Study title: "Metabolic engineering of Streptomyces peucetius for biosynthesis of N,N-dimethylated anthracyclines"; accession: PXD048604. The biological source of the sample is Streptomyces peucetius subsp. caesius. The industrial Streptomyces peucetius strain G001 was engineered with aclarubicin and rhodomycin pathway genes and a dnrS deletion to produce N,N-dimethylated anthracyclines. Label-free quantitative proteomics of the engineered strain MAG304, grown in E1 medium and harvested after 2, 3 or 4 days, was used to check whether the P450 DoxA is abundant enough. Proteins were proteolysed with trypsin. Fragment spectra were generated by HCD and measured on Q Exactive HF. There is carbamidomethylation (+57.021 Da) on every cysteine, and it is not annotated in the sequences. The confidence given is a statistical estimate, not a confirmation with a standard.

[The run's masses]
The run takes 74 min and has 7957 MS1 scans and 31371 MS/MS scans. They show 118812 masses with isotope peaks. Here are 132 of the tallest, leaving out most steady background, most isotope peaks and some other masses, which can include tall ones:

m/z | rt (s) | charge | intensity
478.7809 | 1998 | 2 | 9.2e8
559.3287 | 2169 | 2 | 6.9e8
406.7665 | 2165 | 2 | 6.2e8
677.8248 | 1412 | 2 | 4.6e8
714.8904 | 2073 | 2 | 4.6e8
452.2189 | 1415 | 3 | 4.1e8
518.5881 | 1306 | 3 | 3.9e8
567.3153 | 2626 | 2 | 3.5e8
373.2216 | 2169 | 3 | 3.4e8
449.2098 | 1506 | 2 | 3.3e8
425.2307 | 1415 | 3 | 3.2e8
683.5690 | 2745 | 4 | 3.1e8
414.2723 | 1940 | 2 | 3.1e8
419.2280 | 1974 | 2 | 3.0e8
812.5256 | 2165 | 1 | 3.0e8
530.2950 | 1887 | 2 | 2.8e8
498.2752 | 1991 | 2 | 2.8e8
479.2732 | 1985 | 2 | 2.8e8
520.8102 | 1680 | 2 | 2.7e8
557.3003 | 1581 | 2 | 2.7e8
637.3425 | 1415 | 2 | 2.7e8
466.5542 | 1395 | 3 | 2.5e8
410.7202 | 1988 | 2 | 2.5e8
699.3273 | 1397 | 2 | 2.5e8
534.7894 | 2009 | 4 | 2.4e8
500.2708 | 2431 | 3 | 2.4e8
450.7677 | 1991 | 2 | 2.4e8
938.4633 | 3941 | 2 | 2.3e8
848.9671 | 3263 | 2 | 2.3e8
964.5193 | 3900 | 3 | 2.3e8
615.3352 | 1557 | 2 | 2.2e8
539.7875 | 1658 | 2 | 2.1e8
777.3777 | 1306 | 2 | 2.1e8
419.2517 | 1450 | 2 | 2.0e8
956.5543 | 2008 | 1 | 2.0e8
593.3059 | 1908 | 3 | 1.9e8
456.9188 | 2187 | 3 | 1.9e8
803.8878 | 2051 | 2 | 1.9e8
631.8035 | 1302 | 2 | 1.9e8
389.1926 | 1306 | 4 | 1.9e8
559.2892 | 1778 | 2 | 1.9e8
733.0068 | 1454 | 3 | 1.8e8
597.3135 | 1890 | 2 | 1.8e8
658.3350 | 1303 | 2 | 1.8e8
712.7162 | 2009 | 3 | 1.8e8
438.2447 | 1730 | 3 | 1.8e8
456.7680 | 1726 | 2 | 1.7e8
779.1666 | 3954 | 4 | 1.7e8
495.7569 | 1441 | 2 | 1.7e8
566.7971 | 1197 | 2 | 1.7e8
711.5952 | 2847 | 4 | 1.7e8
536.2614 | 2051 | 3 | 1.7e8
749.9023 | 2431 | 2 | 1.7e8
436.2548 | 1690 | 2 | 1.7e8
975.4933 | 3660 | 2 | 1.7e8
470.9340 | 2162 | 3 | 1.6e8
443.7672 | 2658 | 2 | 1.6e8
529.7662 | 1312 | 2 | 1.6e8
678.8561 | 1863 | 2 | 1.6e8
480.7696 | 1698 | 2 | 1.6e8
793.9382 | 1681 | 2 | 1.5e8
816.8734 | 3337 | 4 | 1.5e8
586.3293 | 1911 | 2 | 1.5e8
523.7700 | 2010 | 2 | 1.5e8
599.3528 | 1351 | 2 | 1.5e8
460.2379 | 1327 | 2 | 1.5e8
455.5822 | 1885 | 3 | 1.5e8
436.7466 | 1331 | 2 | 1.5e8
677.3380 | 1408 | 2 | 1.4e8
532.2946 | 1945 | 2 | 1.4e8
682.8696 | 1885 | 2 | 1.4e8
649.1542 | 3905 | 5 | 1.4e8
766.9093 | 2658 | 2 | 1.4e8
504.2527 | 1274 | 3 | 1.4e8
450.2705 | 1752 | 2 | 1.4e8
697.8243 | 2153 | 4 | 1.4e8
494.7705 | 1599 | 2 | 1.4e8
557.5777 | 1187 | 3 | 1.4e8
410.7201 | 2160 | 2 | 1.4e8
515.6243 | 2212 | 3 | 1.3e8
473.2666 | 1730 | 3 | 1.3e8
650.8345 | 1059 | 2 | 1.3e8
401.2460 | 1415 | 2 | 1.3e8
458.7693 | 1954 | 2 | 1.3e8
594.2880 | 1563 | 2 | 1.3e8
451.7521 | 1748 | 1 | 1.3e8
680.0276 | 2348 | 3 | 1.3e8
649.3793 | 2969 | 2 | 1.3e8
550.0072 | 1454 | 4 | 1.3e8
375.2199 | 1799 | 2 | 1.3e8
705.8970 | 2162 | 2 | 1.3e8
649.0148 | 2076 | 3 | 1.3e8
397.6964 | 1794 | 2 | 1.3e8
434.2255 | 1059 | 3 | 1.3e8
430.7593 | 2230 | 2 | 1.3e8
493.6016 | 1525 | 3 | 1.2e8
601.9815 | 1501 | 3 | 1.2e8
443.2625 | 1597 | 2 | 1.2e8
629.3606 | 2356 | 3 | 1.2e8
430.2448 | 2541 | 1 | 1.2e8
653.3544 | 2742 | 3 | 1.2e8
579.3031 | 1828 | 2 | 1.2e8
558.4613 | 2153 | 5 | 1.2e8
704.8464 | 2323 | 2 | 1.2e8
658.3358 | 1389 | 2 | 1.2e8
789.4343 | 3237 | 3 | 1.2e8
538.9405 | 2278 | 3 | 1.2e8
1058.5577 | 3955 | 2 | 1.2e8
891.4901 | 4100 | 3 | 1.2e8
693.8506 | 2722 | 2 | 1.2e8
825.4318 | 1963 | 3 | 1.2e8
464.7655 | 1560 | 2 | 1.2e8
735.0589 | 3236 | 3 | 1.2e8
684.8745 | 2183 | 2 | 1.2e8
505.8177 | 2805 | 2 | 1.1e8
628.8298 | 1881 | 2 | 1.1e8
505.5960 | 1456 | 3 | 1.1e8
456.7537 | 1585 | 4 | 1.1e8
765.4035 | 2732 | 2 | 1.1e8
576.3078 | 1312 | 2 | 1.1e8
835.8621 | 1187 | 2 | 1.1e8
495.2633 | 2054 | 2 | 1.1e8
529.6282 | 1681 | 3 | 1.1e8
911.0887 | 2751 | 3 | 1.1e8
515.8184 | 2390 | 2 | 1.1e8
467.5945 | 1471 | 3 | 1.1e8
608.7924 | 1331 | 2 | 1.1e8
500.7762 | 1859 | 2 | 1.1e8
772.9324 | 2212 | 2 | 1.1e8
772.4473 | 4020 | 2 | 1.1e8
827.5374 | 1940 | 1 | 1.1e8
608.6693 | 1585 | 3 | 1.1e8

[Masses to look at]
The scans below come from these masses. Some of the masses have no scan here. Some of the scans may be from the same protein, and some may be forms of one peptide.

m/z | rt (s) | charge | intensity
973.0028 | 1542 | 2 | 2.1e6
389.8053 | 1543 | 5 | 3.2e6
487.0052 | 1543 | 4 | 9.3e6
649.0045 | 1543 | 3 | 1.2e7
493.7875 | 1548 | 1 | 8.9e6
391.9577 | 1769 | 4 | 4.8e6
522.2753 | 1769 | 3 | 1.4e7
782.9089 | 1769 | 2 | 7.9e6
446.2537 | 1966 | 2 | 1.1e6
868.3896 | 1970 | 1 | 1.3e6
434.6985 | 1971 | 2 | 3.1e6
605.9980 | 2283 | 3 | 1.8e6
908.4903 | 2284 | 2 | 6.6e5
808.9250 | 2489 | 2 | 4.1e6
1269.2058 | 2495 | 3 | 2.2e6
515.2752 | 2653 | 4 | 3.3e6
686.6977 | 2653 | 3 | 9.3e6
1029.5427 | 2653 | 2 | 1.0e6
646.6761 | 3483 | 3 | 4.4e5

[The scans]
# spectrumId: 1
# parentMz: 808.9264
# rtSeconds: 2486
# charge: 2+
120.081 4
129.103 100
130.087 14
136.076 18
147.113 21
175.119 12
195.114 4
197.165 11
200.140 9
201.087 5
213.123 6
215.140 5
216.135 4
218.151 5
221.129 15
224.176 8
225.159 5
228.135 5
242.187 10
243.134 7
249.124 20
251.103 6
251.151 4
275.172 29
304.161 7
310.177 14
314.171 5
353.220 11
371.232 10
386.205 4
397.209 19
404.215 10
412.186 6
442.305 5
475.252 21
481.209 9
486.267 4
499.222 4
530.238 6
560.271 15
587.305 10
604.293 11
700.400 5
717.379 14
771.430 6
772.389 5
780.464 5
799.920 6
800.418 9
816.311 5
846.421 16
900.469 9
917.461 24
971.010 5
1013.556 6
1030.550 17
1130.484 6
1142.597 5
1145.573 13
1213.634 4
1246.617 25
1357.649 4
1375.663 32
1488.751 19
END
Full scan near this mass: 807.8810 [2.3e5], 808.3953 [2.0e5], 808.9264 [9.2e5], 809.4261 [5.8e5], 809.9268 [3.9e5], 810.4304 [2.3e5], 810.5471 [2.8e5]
Call: KLETDLAELEAEGAK
How sure: high, 99%
From: DNA-directed RNA polymerase subunit beta' (rpoC, A0ABY6I9X6)
What each peak is: 129.103 = y1-18, 130.087 = y1-17, 147.113 = y1, 200.140 = y2-18, 201.087 = int AE, 215.140 = int LE-28, 218.151 = y2, 224.176 = b2-18, 225.159 = b2-17, 242.187 = b2, 243.134 = int LE, 275.172 = y3, 314.171 = int LAE, 353.220 = b3-18, 371.232 = b3, 386.205 = y4-18, 404.215 = y4, 475.252 = y5, 587.305 = b5, 604.293 = y6, 717.379 = y7, 771.430 = b7, 799.920 = prec-18^2, 800.418 = prec-17^2, 846.421 = y8, 900.469 = b8, 917.461 = y9, 1013.556 = b9, 1030.550 = y10, 1142.597 = b10, 1145.573 = y11, 1213.634 = b11, 1246.617 = y12, 1357.649 = y13-18, 1375.663 = y13, 1488.751 = y14

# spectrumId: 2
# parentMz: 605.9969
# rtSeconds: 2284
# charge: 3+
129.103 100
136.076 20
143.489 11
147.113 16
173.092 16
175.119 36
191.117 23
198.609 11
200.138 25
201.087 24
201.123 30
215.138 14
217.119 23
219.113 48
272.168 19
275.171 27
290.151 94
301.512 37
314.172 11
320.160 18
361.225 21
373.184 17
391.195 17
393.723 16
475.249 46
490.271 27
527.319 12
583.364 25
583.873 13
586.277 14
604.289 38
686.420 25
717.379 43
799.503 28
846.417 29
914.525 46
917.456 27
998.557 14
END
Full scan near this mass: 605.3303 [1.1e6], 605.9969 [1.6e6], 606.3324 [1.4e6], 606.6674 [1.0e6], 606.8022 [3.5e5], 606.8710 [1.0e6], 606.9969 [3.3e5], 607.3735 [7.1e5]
Relative to scan 1, this peptide measures about 199.13 Da heavier. Recurring here: scan 1's y1, y3, y5, y6, y7, y8 and y9.
Call: AKKLETDLAELEAEGAK
How sure: high, 99%
From: DNA-directed RNA polymerase subunit beta' (rpoC, A0ABY6I9X6)
What each peak is: 129.103 = y1-18, 147.113 = y1, 200.138 = b2, 201.123 = y2-17, 275.171 = y3, 314.172 = int LAE, 393.723 = b7^2, 475.249 = y5, 586.277 = y6-18, 604.289 = y6, 717.379 = y7, 846.417 = y8, 917.456 = y9

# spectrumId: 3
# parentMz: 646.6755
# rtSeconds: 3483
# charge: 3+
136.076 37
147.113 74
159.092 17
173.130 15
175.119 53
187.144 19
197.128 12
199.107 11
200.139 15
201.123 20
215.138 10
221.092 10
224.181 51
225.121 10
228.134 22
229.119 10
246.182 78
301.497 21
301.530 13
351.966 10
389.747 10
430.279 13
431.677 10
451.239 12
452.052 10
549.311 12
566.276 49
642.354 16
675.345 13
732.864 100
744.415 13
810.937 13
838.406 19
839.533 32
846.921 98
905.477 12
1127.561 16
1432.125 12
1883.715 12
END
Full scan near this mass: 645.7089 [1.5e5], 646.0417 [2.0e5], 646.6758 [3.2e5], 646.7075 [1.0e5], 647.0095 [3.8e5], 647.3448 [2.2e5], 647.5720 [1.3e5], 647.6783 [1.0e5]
Call: RFFDNLRESLADLDVK
How sure: fairly high, 90%
What each peak is: 147.113 = y1, 173.130 = int SL-28, 200.139 = int NL-28, 201.123 = int SL, 228.134 = int NL, 229.119 = int DL, 246.182 = y2, 451.239 = b3, 566.276 = b4, 642.354 = y6-18, 675.345 = b11^2, 732.864 = b12^2, 838.406 = b14-17^2, 846.921 = b14^2

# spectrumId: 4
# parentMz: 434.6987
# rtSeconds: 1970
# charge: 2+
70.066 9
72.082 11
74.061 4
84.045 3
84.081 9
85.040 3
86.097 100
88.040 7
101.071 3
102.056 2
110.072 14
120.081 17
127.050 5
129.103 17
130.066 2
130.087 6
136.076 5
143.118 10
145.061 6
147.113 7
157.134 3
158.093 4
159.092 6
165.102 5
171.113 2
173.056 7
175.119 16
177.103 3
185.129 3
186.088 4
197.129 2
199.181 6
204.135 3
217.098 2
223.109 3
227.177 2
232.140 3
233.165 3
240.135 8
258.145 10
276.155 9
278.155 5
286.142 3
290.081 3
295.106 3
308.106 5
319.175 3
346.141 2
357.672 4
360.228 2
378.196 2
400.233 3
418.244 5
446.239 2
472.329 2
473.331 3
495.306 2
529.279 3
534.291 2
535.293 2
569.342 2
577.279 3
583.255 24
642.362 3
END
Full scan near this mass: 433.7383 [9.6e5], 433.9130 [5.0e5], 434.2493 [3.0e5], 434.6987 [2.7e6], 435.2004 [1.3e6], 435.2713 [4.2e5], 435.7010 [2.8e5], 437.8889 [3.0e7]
Call: DGLFCEK
How sure: fairly high, 95%
From: DNA-directed RNA polymerase subunit beta' (rpoC, A0ABY6I9X6)
What each peak is: 84.045 = immonium E-18, 84.081 = immonium K-17, 86.097 = immonium L/I, 88.040 = a1, 102.056 = immonium E, 120.081 = immonium F, 129.103 = y1-18, 130.087 = y1-17, 143.118 = int GL-28, 145.061 = a2, 147.113 = y1, 171.113 = int GL, 173.056 = b2, 258.145 = a3, 276.155 = y2, 286.142 = b3, 290.081 = int CE, 308.106 = int FC, 583.255 = y4

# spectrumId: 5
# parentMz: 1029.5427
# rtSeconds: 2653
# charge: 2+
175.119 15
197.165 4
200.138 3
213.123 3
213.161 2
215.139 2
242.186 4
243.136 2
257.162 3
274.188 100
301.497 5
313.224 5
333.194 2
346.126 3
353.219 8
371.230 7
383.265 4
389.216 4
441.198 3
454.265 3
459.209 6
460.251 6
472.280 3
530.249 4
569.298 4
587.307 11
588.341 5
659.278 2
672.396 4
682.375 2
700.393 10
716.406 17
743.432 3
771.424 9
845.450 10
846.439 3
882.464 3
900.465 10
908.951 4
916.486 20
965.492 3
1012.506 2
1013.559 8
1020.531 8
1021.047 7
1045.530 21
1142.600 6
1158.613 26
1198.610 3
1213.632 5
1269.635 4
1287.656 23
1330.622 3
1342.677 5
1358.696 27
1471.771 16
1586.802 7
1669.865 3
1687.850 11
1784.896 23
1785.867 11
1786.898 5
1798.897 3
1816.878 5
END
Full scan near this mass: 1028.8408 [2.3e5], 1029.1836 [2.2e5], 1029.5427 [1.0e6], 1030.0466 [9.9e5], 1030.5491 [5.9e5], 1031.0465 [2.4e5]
Relative to scan 1, this peptide measures about 441.23 Da heavier. The peaks in common include that scan's b2, b3, b5, b7, b8, b9, b10 and b11. Shifted by that mass: scan 1's y1 to 588.341 (y5 here), y3 to 716.406 (y7 here), y4 to 845.450 (y8 here), y5 to 916.486 (y9 here), y6 to 1045.530 (y10 here).
Call: KLETDLAELEAEGAKADVR
How sure: high, 99%
From: DNA-directed RNA polymerase subunit beta' (rpoC, A0ABY6I9X6)
What each peak is: 175.119 = y1, 200.138 = int AK, 215.139 = int LE-28, 242.186 = b2, 243.136 = int LE, 257.162 = y2-17, 274.188 = y2, 346.126 = int ETD, 353.219 = b3-18, 371.230 = b3, 389.216 = y3, 454.265 = b4-18, 459.209 = int LETD, 460.251 = y4, 472.280 = b4, 569.298 = b5-18, 587.307 = b5, 588.341 = y5, 672.396 = a6, 682.375 = b6-18, 700.393 = b6, 716.406 = y7, 743.432 = a7, 771.424 = b7, 845.450 = y8, 882.464 = b8-18, 900.465 = b8, 908.951 = y17^2, 916.486 = y9, 965.492 = y18^2, 1013.559 = b9, 1020.531 = prec-18^2, 1045.530 = y10, 1142.600 = b10, 1158.613 = y11, 1213.632 = b11, 1269.635 = y12-18, 1287.656 = y12, 1342.677 = b12, 1358.696 = y13, 1471.771 = y14, 1586.802 = y15, 1669.865 = b16, 1687.850 = y16, 1784.896 = b17, 1798.897 = y17-18, 1816.878 = y17

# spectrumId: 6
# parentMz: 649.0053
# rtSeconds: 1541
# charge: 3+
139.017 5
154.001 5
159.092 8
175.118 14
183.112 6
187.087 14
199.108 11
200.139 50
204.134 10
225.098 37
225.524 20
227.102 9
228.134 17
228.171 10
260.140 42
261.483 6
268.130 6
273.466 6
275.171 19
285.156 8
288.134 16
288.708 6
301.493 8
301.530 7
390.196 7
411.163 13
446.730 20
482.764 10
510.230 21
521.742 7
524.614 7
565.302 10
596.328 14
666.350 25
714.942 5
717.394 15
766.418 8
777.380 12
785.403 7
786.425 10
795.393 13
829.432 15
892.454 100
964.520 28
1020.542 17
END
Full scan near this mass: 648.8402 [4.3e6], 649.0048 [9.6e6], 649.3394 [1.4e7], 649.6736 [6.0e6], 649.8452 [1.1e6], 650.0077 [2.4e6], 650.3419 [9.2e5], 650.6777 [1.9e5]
Call: TWSHGEVKKPETINYR
How sure: high, 99%
From: DNA-directed RNA polymerase subunit beta' (rpoC, A0ABY6I9X6)
What each peak is: 159.092 = immonium W, 175.118 = y1, 199.108 = int PE-28, 200.139 = int IN-28, 225.098 = int SH, 227.102 = int PE, 228.134 = int IN, 228.171 = int VK, 260.140 = a2, 288.134 = b2, 411.163 = int SHGE, 446.730 = y7^2, 565.302 = y4, 666.350 = y5, 717.394 = y12^2, 777.380 = y6-18, 795.393 = y6, 829.432 = y14^2, 892.454 = y7, 1020.542 = y8

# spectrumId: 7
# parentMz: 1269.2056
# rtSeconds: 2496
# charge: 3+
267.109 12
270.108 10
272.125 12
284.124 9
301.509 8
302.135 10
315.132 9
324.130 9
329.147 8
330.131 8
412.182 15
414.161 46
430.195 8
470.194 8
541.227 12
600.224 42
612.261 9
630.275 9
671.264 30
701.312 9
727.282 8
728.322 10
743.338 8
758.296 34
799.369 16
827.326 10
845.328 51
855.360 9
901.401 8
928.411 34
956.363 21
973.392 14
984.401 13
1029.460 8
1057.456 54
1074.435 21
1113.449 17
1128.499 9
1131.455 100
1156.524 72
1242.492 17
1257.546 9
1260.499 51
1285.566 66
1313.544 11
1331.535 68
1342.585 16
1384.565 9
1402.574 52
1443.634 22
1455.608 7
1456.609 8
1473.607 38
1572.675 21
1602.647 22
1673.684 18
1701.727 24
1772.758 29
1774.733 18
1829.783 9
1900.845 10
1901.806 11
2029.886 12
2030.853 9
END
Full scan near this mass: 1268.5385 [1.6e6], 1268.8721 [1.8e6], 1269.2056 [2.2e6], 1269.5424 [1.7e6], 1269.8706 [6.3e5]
Call: no reliable match

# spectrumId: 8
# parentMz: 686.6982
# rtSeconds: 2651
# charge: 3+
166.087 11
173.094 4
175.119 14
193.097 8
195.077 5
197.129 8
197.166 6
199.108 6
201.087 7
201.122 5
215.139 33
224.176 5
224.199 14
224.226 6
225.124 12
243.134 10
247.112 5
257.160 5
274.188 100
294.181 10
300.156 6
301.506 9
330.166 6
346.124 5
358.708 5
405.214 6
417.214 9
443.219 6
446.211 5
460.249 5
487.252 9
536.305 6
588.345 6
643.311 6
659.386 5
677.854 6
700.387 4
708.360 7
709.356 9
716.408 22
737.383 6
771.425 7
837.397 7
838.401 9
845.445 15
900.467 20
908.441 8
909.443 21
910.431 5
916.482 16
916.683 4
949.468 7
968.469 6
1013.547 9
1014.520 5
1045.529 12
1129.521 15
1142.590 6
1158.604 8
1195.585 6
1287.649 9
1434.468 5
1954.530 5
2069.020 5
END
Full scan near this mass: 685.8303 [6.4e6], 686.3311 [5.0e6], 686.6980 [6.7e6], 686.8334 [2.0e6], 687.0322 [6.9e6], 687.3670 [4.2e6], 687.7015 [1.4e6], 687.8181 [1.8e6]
Same neutral mass as scan 5, in a different charge state and at about the same time. Recurring here: scan 5's y4, y5, y7, y8, y9, y10, y11 and y12.
Call: KLETDLAELEAEGAKADVR
How sure: high, 99%
From: DNA-directed RNA polymerase subunit beta' (rpoC, A0ABY6I9X6)
What each peak is: 173.094 = int AE-28, 175.119 = y1, 201.087 = int AE, 224.176 = b2-18, 257.160 = y2-17, 274.188 = y2, 330.166 = int TDL, 346.124 = int ETD, 358.708 = y7^2, 443.219 = y4-17, 460.249 = y4, 588.345 = y5, 659.386 = y6, 700.387 = b6, 716.408 = y7, 771.425 = b7, 845.445 = y8, 900.467 = b8, 916.482 = y9, 1013.547 = b9, 1045.529 = y10, 1142.590 = b10, 1158.604 = y11, 1287.649 = y12
Further peaks fit a co-eluting peptide: ELGYAEGDIEFK [z=2] - 243.134 = b2, 294.181 = y2, 300.156 = b3, 536.305 = y4, 708.360 = y6, 837.397 = y7, 908.441 = y8

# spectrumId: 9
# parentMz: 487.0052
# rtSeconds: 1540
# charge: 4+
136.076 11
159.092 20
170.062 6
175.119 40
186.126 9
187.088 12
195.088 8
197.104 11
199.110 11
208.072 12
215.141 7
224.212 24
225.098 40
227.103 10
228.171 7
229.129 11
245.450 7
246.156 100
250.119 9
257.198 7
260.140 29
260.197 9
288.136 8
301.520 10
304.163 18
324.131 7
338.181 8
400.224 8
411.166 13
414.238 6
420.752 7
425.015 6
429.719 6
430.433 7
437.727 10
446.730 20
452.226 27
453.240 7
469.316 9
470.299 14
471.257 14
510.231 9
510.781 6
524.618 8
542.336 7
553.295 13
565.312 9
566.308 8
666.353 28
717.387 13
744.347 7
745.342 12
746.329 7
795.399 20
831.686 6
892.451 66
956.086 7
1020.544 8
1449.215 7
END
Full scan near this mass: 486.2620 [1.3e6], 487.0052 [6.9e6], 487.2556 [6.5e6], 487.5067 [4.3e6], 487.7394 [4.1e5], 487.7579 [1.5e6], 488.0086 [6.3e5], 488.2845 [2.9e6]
The same neutral mass as scan 6, at another charge and at about the same time. Recurring here: that scan's y1, y4, y5, y6, y7, y7^2, y8 and y12^2.
Call: TWSHGEVKKPETINYR
How sure: high, 99%
From: DNA-directed RNA polymerase subunit beta' (rpoC, A0ABY6I9X6)
What each peak is: 136.076 = immonium Y, 159.092 = immonium W, 175.119 = y1, 195.088 = int HG, 197.104 = int SH-28, 199.110 = int PE-28, 215.141 = int TI, 225.098 = int SH, 227.103 = int PE, 228.171 = int VK, 257.198 = int KK, 260.140 = a2, 288.136 = b2, 324.131 = int HGE, 338.181 = y2, 437.727 = y7-18^2, 446.730 = y7^2, 452.226 = y3, 510.781 = y8^2, 553.295 = y14^3, 565.312 = y4, 566.308 = y9-17^2, 666.353 = y5, 717.387 = y12^2, 795.399 = y6, 892.451 = y7, 1020.544 = y8

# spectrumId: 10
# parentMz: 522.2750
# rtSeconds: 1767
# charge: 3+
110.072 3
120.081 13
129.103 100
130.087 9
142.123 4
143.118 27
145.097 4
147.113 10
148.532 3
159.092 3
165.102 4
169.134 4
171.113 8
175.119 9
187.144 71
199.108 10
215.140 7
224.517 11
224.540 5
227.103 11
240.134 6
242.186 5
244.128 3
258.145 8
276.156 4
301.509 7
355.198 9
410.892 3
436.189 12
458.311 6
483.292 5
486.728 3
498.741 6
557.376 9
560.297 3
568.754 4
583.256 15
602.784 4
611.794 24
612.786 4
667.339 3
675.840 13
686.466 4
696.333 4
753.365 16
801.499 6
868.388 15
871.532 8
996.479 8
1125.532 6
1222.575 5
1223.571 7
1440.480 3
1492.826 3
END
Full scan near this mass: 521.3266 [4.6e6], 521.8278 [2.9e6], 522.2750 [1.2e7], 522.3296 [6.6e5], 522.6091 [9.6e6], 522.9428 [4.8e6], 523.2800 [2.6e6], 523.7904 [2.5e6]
Relative to scan 4, this peptide measures about 696.42 Da heavier. The peaks in common include that scan's y1, y2 and y4.
Call: TLKPEKDGLFCEK
How sure: high, 99%
From: DNA-directed RNA polymerase subunit beta' (rpoC, A0ABY6I9X6)
What each peak is: 120.081 = immonium F, 129.103 = y1-18, 130.087 = y1-17, 143.118 = int GL-28, 147.113 = y1, 171.113 = int GL, 187.144 = a2, 199.108 = int PE-28, 215.140 = b2, 227.103 = int PE, 242.186 = int LK, 244.128 = int KD, 258.145 = y2-18, 276.156 = y2, 355.198 = int KPE, 436.189 = y3, 483.292 = int KPEK, 498.741 = y8^2, 583.256 = y4, 602.784 = y10-18^2, 611.794 = y10^2, 667.339 = y11-17^2, 675.840 = y11^2, 696.333 = y5, 753.365 = y6, 868.388 = y7, 996.479 = y8, 1125.532 = y9, 1222.575 = y10, 1223.571 = y10 iso1

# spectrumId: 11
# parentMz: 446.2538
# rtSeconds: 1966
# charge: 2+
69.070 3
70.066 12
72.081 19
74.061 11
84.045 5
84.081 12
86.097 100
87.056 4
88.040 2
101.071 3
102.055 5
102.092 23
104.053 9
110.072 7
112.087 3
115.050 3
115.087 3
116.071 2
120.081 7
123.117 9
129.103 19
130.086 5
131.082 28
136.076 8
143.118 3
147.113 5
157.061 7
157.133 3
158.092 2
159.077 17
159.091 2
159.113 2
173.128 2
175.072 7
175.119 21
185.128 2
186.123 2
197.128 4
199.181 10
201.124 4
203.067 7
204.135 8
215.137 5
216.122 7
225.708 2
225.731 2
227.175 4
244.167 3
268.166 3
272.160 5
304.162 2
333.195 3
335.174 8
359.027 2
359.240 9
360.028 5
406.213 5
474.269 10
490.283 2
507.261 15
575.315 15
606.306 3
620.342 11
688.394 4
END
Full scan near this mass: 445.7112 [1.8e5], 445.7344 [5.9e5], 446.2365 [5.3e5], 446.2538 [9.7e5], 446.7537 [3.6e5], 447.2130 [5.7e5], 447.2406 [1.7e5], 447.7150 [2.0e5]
Call: SAIITAMGK
How sure: high, 99%
From: Peptidoglycan-binding protein (OGH68_02520, A0ABY6I114)
What each peak is: 74.061 = immonium T, 84.081 = immonium K-17, 86.097 = immonium L/I, 104.053 = immonium M, 129.103 = y1-18, 130.086 = y1-17, 131.082 = a2, 147.113 = y1, 157.133 = int AI-28, 159.077 = b2, 185.128 = int AI, 186.123 = y2-18, 197.128 = int IT-18, 199.181 = int II-28, 204.135 = y2, 215.137 = int IT, 227.175 = int II, 244.167 = a3, 272.160 = b3, 335.174 = y3, 406.213 = y4, 507.261 = y5, 620.342 = y6

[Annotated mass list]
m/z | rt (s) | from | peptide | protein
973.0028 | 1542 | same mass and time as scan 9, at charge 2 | TWSHGEVKKPETINYR | rpoC
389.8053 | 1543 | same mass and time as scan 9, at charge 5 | TWSHGEVKKPETINYR | rpoC
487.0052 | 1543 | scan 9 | TWSHGEVKKPETINYR | rpoC
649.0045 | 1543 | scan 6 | TWSHGEVKKPETINYR | rpoC
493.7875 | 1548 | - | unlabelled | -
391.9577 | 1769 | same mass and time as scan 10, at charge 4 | TLKPEKDGLFCEK | rpoC
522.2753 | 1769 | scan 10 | TLKPEKDGLFCEK | rpoC
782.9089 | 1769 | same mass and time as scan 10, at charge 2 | TLKPEKDGLFCEK | rpoC
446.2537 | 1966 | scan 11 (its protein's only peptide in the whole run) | SAIITAMGK | Peptidoglycan-binding protein (A0ABY6I114) (rests on one peptide)
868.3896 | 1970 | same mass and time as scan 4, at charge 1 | DGLFCEK | rpoC
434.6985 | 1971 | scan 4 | DGLFCEK | rpoC
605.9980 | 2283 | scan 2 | AKKLETDLAELEAEGAK | rpoC
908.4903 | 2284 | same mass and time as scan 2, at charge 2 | AKKLETDLAELEAEGAK | rpoC
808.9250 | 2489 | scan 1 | KLETDLAELEAEGAK | rpoC
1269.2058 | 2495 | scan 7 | unlabelled | -
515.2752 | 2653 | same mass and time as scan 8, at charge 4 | KLETDLAELEAEGAKADVR | rpoC
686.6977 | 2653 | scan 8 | KLETDLAELEAEGAKADVR | rpoC
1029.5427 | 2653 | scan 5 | KLETDLAELEAEGAKADVR | rpoC
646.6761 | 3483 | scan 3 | RFFDNLRESLADLDVK | -

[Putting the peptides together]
- Scans 1, 2, 4, 5, 6, 8, 9 and 10: 6 peptides of DNA-directed RNA polymerase subunit beta' (rpoC, A0ABY6I9X6). These scans cover residues 22-50 and 174-194 of its 1299 residues.